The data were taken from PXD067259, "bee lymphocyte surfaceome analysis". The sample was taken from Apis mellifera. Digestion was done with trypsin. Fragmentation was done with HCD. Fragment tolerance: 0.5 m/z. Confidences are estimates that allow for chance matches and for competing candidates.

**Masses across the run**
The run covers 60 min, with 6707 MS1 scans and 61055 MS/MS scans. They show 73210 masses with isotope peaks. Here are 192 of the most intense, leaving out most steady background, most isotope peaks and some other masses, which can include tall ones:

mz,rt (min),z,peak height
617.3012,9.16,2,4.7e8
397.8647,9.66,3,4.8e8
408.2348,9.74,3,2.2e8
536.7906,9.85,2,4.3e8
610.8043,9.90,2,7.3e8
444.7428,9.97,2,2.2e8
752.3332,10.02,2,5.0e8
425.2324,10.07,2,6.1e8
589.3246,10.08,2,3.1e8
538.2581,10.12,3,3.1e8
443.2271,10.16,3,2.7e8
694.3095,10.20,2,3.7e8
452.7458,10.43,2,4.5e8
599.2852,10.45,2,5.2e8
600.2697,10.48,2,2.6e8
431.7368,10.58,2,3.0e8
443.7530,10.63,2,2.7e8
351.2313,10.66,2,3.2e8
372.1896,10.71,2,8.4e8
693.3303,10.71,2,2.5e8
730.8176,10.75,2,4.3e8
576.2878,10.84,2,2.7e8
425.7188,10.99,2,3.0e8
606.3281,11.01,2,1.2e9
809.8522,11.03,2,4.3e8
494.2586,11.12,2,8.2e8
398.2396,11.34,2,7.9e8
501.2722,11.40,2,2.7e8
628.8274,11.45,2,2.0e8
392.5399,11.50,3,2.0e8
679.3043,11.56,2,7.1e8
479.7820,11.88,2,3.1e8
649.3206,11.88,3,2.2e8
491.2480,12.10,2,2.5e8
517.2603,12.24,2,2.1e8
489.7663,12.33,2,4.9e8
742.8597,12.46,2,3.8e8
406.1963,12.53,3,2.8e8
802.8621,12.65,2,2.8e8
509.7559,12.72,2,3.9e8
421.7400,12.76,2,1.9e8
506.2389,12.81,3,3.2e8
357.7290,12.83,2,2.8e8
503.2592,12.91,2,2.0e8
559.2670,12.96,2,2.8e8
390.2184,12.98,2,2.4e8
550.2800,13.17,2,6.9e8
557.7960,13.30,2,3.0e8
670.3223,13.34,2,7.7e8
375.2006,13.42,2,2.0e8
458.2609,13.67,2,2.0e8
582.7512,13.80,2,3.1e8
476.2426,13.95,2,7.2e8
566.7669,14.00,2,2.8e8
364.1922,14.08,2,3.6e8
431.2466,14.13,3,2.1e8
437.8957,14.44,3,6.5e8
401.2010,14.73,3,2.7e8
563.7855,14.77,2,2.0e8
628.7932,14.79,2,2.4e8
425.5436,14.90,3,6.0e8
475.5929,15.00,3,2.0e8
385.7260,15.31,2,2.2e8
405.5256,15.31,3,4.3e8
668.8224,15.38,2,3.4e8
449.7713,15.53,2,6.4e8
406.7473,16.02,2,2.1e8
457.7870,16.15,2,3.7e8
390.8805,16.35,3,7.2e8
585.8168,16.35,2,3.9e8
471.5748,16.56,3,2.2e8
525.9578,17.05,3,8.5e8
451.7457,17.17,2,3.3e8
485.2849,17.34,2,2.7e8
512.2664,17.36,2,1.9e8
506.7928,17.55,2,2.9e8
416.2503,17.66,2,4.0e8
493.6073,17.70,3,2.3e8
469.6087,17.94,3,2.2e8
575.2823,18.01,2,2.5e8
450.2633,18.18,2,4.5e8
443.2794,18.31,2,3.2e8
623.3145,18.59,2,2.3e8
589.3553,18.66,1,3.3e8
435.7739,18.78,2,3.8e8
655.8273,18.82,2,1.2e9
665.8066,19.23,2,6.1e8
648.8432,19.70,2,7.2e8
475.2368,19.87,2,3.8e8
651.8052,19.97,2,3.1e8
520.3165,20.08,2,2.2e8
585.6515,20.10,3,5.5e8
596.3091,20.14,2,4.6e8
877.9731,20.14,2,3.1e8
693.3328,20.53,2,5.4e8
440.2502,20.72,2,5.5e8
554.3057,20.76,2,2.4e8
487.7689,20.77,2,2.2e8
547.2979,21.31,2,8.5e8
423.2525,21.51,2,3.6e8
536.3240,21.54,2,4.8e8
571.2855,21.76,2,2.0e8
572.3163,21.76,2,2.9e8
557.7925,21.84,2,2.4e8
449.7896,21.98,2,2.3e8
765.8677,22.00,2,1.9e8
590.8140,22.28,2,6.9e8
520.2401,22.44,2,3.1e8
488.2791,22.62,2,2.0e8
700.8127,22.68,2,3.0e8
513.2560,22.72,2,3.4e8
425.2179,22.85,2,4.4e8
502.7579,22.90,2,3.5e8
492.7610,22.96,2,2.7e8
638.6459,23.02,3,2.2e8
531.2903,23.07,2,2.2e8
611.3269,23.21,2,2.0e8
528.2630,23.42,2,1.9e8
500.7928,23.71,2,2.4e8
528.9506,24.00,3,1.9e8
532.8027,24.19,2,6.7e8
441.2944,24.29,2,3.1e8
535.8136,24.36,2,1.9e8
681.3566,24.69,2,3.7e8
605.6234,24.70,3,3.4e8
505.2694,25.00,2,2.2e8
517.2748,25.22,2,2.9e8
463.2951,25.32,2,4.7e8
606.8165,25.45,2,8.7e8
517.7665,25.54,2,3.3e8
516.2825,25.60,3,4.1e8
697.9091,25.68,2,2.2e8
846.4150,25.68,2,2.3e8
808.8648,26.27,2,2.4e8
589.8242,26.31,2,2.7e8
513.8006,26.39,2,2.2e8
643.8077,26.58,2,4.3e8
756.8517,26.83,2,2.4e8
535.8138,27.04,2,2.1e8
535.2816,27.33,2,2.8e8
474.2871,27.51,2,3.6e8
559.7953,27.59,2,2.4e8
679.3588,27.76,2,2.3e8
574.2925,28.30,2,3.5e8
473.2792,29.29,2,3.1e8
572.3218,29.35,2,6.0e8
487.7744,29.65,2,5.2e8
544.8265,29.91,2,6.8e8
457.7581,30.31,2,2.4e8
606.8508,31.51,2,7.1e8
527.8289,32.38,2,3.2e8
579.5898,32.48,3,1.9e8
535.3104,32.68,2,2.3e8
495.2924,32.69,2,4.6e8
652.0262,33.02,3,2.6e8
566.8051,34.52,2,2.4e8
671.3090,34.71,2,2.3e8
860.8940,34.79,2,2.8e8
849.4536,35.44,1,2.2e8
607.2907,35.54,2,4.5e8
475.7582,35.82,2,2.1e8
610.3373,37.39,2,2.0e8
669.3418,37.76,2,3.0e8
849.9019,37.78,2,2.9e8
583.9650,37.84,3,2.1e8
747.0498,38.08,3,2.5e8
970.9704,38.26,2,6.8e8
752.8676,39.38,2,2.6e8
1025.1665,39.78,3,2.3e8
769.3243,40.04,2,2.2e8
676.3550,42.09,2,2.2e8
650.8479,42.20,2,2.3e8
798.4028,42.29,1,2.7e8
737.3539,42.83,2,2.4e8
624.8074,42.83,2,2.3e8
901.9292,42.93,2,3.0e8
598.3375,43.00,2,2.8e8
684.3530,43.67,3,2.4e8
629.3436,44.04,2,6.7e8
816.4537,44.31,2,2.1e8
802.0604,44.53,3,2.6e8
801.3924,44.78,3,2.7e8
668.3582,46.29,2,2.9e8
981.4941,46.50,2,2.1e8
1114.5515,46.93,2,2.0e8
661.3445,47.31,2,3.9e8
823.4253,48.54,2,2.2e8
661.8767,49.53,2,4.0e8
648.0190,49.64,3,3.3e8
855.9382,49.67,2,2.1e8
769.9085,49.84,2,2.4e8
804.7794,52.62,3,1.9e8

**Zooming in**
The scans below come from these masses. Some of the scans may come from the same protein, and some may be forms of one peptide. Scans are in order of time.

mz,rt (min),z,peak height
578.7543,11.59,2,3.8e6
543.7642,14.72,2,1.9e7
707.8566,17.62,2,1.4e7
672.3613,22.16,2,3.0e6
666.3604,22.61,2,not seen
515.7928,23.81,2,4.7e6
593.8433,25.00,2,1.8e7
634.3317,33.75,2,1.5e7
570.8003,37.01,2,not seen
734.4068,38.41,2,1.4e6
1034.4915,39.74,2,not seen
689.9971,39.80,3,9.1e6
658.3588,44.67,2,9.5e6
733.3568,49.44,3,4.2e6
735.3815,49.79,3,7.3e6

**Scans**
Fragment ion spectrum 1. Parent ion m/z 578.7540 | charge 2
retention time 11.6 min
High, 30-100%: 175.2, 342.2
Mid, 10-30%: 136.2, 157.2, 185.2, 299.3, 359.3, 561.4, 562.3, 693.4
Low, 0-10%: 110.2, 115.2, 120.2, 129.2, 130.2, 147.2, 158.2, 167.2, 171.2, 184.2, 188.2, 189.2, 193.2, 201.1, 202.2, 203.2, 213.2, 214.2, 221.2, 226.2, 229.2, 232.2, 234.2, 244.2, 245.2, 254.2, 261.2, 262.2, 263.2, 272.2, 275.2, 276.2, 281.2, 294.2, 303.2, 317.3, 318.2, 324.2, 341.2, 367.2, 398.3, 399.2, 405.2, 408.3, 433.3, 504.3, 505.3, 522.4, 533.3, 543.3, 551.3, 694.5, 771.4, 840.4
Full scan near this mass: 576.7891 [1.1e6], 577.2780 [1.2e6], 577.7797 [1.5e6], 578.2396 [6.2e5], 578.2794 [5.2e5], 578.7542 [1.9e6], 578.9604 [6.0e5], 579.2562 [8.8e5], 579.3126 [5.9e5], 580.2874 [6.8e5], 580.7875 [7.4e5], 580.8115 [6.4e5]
Peak identities: 147.2 [y1+] | 294.2 [y2+] | 408.3 [y3+] | 522.4 [y4+] | 693.4 [y6+] | 840.4 [y7+] | 317.3 [b3+] | 129.2 [y1-H2O+] | 185.2 [b2-H2O+] | 299.3 [b3-H2O+] | 175.2 [a2+] | 120.2 [imm. F] | 694.5 [y6+ M+1]
Matches:
1. DSNFGNNNFK - 0.99

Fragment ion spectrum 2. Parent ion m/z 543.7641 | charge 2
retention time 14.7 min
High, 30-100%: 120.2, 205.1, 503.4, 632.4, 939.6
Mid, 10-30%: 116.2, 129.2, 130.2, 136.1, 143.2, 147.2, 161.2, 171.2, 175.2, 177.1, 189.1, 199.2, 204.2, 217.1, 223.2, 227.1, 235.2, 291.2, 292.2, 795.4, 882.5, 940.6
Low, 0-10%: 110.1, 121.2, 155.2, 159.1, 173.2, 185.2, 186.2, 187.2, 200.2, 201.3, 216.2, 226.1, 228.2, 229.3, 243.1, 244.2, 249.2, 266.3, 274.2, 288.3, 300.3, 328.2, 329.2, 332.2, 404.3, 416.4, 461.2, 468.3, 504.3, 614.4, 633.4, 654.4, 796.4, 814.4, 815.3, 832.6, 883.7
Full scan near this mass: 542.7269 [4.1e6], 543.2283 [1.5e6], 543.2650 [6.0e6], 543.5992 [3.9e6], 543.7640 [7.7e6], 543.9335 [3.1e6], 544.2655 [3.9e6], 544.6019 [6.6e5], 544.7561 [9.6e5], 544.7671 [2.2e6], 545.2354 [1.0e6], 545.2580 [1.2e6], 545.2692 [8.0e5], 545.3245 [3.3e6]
Peak identities: 175.2 [y1+] | 288.3 [y2+] | 416.4 [y3+] | 503.4 [y4+] | 632.4 [y5+] | 795.4 [y6+] | 882.5 [y7+] | 939.6 [y8+] | 205.1 [b2+] | 292.2 [b3+] | 614.4 [y5-H2O+] | 274.2 [b3-H2O+] | 177.1 [a2+] | 136.1 [imm. Y] | 504.3 [y4+ M+1] | 633.4 [y5+ M+1] | 796.4 [y6+ M+1] | 883.7 [y7+ M+1] | 940.6 [y8+ M+1]
Matches:
1. FGSYESQLR - 0.99

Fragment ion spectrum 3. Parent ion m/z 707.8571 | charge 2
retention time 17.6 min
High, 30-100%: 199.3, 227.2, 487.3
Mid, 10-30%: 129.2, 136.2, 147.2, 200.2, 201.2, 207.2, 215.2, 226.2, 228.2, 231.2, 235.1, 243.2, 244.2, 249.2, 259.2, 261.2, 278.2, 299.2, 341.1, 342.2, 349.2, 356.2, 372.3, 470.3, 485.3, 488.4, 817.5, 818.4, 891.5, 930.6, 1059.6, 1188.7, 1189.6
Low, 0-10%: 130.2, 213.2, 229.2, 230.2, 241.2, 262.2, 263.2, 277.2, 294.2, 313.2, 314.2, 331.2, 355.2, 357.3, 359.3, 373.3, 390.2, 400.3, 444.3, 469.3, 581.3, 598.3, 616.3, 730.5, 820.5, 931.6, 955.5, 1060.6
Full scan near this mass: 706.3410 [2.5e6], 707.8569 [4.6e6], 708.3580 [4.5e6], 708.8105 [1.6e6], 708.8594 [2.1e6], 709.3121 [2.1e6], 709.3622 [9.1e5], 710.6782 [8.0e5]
Peak identities: 147.2 [y1+] | 261.2 [y2+] | 390.2 [y3+] | 487.3 [y4+] | 616.3 [y5+] | 730.5 [y6+] | 817.5 [y7+] | 930.6 [y8+] | 1059.6 [y9+] | 1188.7 [y10+] | 227.2 [b2+] | 356.2 [b3+] | 485.3 [b4+] | 129.2 [y1-H2O+] | 243.2 [y2-H2O+] | 372.3 [y3-H2O+] | 469.3 [y4-H2O+] | 470.3 [y4-NH3+] | 199.3 [a2+] | 598.3 [b5+ or y5-H2O+] | 488.4 [y4+ M+1] | 818.4 [y7+ M+1] | 931.6 [y8+ M+1] | 1060.6 [y9+ M+1] | 1189.6 [y10+ M+1]
Matches:
1. LLEEISNEPENK - 0.99

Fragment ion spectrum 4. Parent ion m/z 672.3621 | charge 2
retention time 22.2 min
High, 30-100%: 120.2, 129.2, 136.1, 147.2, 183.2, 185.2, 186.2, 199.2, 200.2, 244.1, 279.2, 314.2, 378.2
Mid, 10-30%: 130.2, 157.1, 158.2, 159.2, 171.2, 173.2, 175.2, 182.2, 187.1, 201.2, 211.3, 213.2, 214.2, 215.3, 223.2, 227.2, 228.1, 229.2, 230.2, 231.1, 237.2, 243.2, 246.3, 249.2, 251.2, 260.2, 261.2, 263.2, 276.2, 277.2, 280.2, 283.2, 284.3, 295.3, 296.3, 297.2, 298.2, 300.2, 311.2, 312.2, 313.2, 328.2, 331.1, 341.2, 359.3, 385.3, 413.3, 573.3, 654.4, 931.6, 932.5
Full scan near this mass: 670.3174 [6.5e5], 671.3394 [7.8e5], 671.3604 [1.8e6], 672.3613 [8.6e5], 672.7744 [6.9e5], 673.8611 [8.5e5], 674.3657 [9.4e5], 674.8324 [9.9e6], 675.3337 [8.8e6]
Peak identities: 147.2 [y1+] | 246.3 [y2+] | 359.3 [y3+] | 931.6 [y8+] | 186.2 [b2+] | 314.2 [b3+] | 413.3 [b4+] | 129.2 [y1-H2O+] | 296.3 [b3-H2O+] | 297.2 [b3-NH3+] | 158.2 [a2+] | 385.3 [a4+] | 932.5 [y8+ M+1]
Matches:
1. NAQVSQDIEIVK - 0.99

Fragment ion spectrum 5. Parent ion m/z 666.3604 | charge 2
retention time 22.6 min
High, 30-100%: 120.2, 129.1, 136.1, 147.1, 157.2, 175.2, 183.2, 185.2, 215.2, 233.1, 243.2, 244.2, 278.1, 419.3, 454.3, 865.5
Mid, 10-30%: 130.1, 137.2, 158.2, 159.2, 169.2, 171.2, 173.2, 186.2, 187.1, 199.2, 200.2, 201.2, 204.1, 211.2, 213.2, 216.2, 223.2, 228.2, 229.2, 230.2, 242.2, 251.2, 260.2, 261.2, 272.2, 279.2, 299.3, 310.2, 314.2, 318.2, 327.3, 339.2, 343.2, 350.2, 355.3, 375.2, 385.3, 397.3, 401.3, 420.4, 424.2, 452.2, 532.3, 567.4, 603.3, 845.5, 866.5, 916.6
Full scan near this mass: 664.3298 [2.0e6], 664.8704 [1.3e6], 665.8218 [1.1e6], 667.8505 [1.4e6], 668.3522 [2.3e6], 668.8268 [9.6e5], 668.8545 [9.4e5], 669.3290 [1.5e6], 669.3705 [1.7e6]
Peak identities: 147.1 [y1+] | 204.1 [y2+] | 419.3 [y4+] | 532.3 [y5+] | 603.3 [y6+] | 845.5 [y8+] | 916.6 [y9+] | 157.2 [b2+] | 244.2 [b3+] | 187.1 [y2-NH3+] | 314.2 [y3-H2O+] | 327.3 [b4-H2O+] | 129.1 [a2+] | 420.4 [y4+ M+1]
Matches:
1. GVSTAAELAISQGK - 0.98

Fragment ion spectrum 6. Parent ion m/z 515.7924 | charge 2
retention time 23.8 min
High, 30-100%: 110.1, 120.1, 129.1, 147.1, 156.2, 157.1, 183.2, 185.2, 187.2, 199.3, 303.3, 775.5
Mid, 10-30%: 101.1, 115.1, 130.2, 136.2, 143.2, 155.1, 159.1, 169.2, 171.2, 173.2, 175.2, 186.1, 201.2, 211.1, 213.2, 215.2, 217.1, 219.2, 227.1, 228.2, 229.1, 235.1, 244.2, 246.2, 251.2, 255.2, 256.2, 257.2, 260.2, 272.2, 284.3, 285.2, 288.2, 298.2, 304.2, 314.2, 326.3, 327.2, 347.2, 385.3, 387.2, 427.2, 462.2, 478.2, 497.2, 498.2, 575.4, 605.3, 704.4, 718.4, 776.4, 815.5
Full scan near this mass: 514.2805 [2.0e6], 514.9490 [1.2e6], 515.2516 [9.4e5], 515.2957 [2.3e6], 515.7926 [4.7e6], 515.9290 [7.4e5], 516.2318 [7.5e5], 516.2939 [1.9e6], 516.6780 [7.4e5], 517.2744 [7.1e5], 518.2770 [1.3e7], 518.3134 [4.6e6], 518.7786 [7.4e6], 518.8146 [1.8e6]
Peak identities: 147.1 [y1+] | 260.2 [y2+] | 347.2 [y3+] | 462.2 [y4+] | 575.4 [y5+] | 704.4 [y6+] | 775.5 [y7+] | 143.2 [b2+] | 256.2 [b3+] | 327.2 [b4+] | 129.1 [y1-H2O+] | 115.1 [a2+] | 776.4 [y7+ M+1]
Matches:
1. AAIAEIDSLK - 0.90

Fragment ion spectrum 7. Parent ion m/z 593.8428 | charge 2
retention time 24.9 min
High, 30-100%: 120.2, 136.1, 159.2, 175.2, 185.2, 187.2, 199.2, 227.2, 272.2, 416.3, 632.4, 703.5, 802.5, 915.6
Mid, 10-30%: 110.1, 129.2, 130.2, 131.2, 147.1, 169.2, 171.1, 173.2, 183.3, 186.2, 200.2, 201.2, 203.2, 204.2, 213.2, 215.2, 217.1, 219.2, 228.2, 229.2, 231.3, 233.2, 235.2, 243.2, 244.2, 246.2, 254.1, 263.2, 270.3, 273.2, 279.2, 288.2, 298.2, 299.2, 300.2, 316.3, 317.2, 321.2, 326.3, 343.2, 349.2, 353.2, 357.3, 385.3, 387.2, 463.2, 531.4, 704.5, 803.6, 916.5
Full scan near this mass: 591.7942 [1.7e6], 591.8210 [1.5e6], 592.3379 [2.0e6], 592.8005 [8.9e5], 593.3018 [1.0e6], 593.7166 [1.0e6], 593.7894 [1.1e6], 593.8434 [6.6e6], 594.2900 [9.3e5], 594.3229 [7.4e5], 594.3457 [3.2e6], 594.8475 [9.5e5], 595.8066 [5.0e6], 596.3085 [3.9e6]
Peak identities: 175.2 [y1+] | 246.2 [y2+] | 317.2 [y3+] | 416.3 [y4+] | 531.4 [y5+] | 632.4 [y6+] | 703.5 [y7+] | 802.5 [y8+] | 915.6 [y9+] | 159.2 [b2+] | 272.2 [b3+] | 385.3 [b4+] | 300.2 [y3-NH3+] | 254.1 [b3-H2O+] | 131.2 [a2+] | 357.3 [a4+] | 704.5 [y7+ M+1] | 803.6 [y8+ M+1] | 916.5 [y9+ M+1]
Matches:
1. SAILVATDVAAR - 0.99

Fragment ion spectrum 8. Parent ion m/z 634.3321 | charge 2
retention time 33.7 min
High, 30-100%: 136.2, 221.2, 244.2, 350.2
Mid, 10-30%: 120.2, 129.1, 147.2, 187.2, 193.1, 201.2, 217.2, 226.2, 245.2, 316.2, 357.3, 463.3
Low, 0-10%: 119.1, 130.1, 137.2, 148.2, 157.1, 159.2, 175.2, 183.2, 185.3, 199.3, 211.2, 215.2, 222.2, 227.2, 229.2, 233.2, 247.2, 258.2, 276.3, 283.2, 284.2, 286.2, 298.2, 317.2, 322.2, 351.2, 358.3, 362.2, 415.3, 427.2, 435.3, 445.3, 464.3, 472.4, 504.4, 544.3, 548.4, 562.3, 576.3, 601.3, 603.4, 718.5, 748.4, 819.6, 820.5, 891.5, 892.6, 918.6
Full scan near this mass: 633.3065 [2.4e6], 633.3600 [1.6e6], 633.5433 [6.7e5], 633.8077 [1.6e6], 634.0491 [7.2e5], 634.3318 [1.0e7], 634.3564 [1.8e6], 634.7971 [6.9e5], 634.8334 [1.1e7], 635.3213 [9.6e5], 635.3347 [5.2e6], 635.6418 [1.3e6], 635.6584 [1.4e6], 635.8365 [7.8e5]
Peak identities: 147.2 [y1+] | 244.2 [y2+] | 357.3 [y3+] | 504.4 [y4+] | 603.4 [y5+] | 718.5 [y6+] | 819.6 [y7+] | 918.6 [y8+] | 221.2 [b2+] | 350.2 [b3+] | 129.1 [y1-H2O+] | 226.2 [y2-H2O+] | 193.1 [a2+] | 322.2 [a3+] | 120.2 [imm. F] | 351.2 [b3+ M+1] | 820.5 [y7+ M+1]
Matches:
1. YGEVTDVFIPK - 0.99

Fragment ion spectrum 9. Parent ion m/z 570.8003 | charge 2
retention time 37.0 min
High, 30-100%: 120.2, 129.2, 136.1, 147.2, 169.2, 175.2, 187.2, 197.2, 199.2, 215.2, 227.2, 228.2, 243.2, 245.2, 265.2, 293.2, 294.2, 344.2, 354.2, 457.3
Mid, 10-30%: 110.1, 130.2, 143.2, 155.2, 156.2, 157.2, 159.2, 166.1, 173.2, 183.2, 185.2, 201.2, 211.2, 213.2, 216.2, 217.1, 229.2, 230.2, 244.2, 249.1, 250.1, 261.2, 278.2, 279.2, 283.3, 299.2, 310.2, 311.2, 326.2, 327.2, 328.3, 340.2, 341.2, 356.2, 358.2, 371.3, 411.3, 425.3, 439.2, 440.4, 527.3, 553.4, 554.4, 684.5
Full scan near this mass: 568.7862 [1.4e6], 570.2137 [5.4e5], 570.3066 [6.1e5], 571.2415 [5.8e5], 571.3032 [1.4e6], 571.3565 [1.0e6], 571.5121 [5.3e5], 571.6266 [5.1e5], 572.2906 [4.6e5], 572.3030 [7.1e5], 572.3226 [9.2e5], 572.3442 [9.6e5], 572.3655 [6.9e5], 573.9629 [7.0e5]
Peak identities: 147.2 [y1+] | 684.5 [y5+] | 215.2 [b2+] | 344.2 [b3+] | 129.2 [y1-H2O+] | 197.2 [b2-H2O+] | 326.2 [b3-H2O+] | 187.2 [a2+] | 439.2 [b4-H2O+ or y3-H2O+] | 457.3 [y3+ or b4+] | 120.2 [imm. F] | 136.1 [imm. Y]
Matches:
1. VDELINYFK - 0.99

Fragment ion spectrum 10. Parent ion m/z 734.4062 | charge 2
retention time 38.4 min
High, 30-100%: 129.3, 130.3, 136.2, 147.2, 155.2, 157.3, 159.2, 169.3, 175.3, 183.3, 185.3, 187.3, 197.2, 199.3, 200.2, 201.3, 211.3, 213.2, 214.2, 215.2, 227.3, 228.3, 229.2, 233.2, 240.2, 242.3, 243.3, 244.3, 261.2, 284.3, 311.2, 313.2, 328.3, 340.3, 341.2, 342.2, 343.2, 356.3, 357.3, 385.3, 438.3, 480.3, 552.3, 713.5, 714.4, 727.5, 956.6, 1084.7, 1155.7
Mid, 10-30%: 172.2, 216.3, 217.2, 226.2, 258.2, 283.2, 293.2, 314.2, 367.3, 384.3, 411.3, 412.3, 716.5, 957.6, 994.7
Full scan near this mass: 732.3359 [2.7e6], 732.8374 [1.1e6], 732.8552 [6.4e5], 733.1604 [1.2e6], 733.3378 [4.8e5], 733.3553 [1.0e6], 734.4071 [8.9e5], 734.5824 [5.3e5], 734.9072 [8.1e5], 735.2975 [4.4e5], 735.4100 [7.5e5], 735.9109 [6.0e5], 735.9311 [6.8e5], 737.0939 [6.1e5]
Peak identities: 175.3 [y1+] | 713.5 [y7+] | 956.6 [y9+] | 1084.7 [y10+] | 1155.7 [y11+] | 185.3 [b2+] | 313.2 [b3+] | 384.3 [b4+] | 214.2 [y2-H2O+] | 367.3 [b4-NH3+] | 552.3 [b6-NH3+] | 157.3 [a2+ or y1-H2O+] | 159.2 [imm. W] | 714.4 [y7+ M+1] | 957.6 [y9+ M+1]
Matches:
1. AIQAQGWPIALSGR - 0.85

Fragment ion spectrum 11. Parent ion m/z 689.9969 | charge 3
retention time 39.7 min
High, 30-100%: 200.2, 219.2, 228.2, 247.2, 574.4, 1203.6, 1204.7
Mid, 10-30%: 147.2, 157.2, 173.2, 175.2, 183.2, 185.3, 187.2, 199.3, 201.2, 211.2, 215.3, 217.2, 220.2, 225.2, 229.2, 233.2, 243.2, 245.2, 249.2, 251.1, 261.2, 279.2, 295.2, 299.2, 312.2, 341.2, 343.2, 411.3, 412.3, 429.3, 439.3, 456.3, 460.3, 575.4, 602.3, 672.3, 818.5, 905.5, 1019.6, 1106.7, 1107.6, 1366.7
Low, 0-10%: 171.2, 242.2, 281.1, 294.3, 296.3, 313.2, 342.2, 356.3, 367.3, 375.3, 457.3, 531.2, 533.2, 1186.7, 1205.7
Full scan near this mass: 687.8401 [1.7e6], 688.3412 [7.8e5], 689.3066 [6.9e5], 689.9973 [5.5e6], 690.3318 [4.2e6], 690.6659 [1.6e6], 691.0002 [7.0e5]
Peak identities: 175.2 [y1+] | 312.2 [y2+] | 411.3 [y3+] | 574.4 [y4+] | 818.5 [y6+] | 905.5 [y7+] | 1019.6 [y8+] | 1106.7 [y9+] | 1203.6 [y10+] | 602.3 [y10++] | 1366.7 [y11+] | 247.2 [b2+] | 295.2 [y2-NH3+] | 672.3 [y5-NH3+] | 219.2 [a2+] | 294.3 [y2-H2O+ or b5++] | 456.3 [b4-H2O+ or y11+++] | 575.4 [y4+ M+1] | 1107.6 [y9+ M+1] | 1204.7 [y10+ M+1]
Matches:
1. FVINLDYPSNSEDYVHR - 0.99

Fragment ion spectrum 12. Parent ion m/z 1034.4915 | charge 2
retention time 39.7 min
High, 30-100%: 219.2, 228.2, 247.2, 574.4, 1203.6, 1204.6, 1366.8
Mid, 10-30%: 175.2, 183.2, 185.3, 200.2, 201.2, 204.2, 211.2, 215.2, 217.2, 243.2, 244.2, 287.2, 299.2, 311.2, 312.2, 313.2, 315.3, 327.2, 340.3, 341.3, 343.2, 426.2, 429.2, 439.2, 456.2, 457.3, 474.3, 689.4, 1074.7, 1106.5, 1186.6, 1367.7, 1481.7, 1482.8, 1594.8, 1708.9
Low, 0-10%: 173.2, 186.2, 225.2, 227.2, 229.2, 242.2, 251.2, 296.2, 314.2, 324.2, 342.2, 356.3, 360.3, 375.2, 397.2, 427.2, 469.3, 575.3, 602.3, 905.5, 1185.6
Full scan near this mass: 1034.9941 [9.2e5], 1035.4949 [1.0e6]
Same neutral mass as scan 11, in a different charge state and at about the same time. The peaks in common include that scan's y1+, y2+, y4+, y7+, y9+, y10+, y10++ and y11+.
Peak identities: 175.2 [y1+] | 312.2 [y2+] | 574.4 [y4+] | 689.4 [y5+] | 905.5 [y7+] | 1106.5 [y9+] | 1203.6 [y10+] | 602.3 [y10++] | 1366.8 [y11+] | 1481.7 [y12+] | 1594.8 [y13+] | 1708.9 [y14+] | 247.2 [b2+] | 360.3 [b3+] | 474.3 [b4+] | 1186.6 [y10-NH3+] | 219.2 [a2+] | 575.3 [y4+ M+1] | 1204.6 [y10+ M+1] | 1367.7 [y11+ M+1] | 1482.8 [y12+ M+1]
Matches:
1. FVINLDYPSNSEDYVHR - 0.99

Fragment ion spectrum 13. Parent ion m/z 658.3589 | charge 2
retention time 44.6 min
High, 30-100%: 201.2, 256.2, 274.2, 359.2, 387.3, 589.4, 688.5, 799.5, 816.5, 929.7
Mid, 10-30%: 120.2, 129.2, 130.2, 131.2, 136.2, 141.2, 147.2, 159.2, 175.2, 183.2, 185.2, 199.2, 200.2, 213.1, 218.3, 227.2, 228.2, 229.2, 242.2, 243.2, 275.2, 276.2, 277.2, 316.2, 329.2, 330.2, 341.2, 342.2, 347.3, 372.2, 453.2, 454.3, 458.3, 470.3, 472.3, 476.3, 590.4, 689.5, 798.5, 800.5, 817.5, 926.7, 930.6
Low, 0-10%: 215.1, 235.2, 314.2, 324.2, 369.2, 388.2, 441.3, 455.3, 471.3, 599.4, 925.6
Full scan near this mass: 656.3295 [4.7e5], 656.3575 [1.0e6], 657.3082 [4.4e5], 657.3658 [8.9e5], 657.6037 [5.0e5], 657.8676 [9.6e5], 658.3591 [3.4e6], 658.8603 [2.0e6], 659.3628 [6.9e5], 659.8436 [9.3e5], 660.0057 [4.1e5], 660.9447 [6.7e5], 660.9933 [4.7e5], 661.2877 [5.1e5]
Peak identities: 147.2 [y1+] | 218.3 [y2+] | 347.3 [y3+] | 476.3 [y4+] | 589.4 [y5+] | 688.5 [y6+] | 816.5 [y7+] | 929.7 [y8+] | 159.2 [b2+] | 274.2 [b3+] | 387.3 [b4+] | 129.2 [y1-H2O+] | 200.2 [y2-H2O+] | 201.2 [y2-NH3+] | 329.2 [y3-H2O+] | 458.3 [y4-H2O+] | 798.5 [y7-H2O+] | 799.5 [y7-NH3+] | 141.2 [b2-H2O+] | 256.2 [b3-H2O+] | 369.2 [b4-H2O+] | 131.2 [a2+] | 472.3 [a5+] | 388.2 [b4+ M+1] | 590.4 [y5+ M+1] | 689.5 [y6+ M+1] | 800.5 [y7-NH3+ M+1] | 817.5 [y7+ M+1] | 930.6 [y8+ M+1]
Matches:
1. ASDLIQVLEEAK - 0.99

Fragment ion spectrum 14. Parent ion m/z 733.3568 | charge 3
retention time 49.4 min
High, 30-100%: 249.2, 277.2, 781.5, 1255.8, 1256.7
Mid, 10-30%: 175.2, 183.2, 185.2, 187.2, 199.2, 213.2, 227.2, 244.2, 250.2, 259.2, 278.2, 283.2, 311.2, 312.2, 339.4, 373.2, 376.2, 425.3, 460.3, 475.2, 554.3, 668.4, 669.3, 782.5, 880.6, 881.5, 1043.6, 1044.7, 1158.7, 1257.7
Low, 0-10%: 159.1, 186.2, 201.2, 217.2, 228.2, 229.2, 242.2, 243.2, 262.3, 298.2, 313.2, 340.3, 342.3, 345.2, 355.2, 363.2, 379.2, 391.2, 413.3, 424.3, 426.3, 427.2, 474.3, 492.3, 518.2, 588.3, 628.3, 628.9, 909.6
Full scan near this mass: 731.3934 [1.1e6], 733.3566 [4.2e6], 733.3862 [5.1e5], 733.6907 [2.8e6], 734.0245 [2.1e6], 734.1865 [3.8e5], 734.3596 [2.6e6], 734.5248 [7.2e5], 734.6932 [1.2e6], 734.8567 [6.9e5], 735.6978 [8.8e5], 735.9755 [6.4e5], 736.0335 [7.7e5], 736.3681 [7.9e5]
Peak identities: 175.2 [y1+] | 312.2 [y2+] | 425.3 [y3+] | 554.3 [y4+] | 668.4 [y5+] | 781.5 [y6+] | 391.2 [y6++] | 880.6 [y7+] | 1043.6 [y8+] | 1158.7 [y9+] | 1255.8 [y10+] | 628.3 [y10++] | 277.2 [b2+] | 424.3 [b3+] | 259.2 [b2-H2O+] | 249.2 [a2+] | 669.3 [y5+ M+1] | 782.5 [y6+ M+1] | 881.5 [y7+ M+1] | 1044.7 [y8+ M+1] | 1256.7 [y10+ M+1]
Matches:
1. IYFEEGGFPDYVLNEIHR - 0.99

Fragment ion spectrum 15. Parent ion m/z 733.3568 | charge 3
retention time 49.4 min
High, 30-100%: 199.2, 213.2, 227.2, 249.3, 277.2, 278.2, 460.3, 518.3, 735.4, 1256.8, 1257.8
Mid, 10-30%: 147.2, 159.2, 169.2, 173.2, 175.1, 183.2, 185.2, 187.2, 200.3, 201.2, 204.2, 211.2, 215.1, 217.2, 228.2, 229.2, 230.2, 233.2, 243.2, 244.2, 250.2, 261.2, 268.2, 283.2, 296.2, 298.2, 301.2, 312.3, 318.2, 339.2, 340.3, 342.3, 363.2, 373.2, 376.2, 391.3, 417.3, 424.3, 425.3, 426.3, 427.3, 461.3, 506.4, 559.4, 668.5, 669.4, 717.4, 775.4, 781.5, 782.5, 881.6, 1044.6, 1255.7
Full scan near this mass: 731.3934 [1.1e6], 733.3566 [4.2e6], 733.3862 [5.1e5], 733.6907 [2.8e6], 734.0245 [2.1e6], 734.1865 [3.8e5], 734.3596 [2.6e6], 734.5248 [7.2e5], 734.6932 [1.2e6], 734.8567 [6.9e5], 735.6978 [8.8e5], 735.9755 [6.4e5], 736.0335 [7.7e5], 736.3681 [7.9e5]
Same precursor as scan 14 and at about the same time. Shared peaks include that scan's b3+, y1+, y2+, y3+, y5+, y6+, y6++ and y10+.
Peak identities: 175.1 [y1+] | 312.3 [y2+] | 425.3 [y3+] | 668.5 [y5+] | 781.5 [y6+] | 391.3 [y6++] | 1255.7 [y10+] | 506.4 [y13+++] | 277.2 [b2+] | 424.3 [b3+] | 249.3 [a2+]
Matches:
1. IYFEEGGFPDYVLNEIHR - 0.80

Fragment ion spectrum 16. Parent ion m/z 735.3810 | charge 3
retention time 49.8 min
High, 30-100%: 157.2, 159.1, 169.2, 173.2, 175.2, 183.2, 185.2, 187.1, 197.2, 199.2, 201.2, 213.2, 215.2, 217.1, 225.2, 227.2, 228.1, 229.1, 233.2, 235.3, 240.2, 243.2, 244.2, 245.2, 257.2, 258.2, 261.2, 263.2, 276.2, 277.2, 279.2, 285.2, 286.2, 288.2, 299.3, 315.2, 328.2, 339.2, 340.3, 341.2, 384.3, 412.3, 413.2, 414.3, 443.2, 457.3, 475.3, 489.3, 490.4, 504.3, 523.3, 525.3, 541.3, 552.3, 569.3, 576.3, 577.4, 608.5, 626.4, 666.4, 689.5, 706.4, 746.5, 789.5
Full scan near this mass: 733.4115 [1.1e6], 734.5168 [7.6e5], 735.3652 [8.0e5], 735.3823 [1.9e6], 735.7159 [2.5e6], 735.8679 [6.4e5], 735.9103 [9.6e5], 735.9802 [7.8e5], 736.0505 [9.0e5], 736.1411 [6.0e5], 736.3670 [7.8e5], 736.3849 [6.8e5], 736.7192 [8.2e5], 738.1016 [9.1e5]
Peak identities: 175.2 [y1+] | 489.3 [y4+] | 576.3 [y5+] | 689.5 [y6+] | 746.5 [y7+] | 243.2 [b2+] | 215.2 [a2+]
Matches:
1. ELAQQIQQVASDFGISSQVR - 0.90

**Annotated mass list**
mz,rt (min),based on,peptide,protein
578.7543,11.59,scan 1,DSNFGNNNFK,RNA helicase (A0A7M7GRP4)
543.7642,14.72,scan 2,FGSYESQLR,TAR DNA-binding protein 43 (A0A7M7R6M1)
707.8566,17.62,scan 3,LLEEISNEPENK,RNA helicase (A0A7M7GRP4)
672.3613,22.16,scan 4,NAQVSQDIEIVK,Golgin subfamily A member 1 isoform X1 (A0A7M7GUN1)
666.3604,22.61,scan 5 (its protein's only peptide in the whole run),GVSTAAELAISQGK,RNA-binding protein 42 (A0A7M7TEV7) (rests on one peptide)
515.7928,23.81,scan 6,AAIAEIDSLK,Golgin subfamily A member 1 isoform X1 (A0A7M7GUN1)
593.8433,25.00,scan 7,SAILVATDVAAR,RNA helicase (A0A7M7GRP4)
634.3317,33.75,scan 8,YGEVTDVFIPK,TAR DNA-binding protein 43 (A0A7M7R6M1)
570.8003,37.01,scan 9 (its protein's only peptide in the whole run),VDELINYFK,THO complex subunit 3 (A0A7M7R903) (rests on one peptide)
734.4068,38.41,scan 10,AIQAQGWPIALSGR,RNA helicase (A0A7M7GRP4)
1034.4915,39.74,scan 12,FVINLDYPSNSEDYVHR,RNA helicase (A0A7M7GRP4)
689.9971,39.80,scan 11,FVINLDYPSNSEDYVHR,RNA helicase (A0A7M7GRP4)
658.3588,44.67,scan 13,ASDLIQVLEEAK,RNA helicase (A0A7M7GRP4)
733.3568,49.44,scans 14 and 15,IYFEEGGFPDYVLNEIHR,RNA helicase (A0A7M7GRP4)
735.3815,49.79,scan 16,ELAQQIQQVASDFGISSQVR,RNA helicase (A0A7M7GRP4)

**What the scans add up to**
- Scans 1, 3, 7, 10, 11, 12, 13, 14 and 16: 8 peptides of RNA helicase (LOC726768, A0A7M7GRP4). These scans cover residues 40-49, 110-127, 135-148, 194-213, 348-359, 408-419, 428-444 and 469-480 of its 616 residues. Scan 15 may belong here too.
- Scans 2 and 8: 2 peptides of TAR DNA-binding protein 43 (LOC409065, A0A7M7R6M1). These scans cover residues 154-162 and 215-225 of its 467 residues.
- Scans 4 and 6: 2 peptides of Golgin subfamily A member 1 isoform X1 (410659, A0A7M7GUN1). These scans cover residues 214-223 and 500-511 of its 720 residues.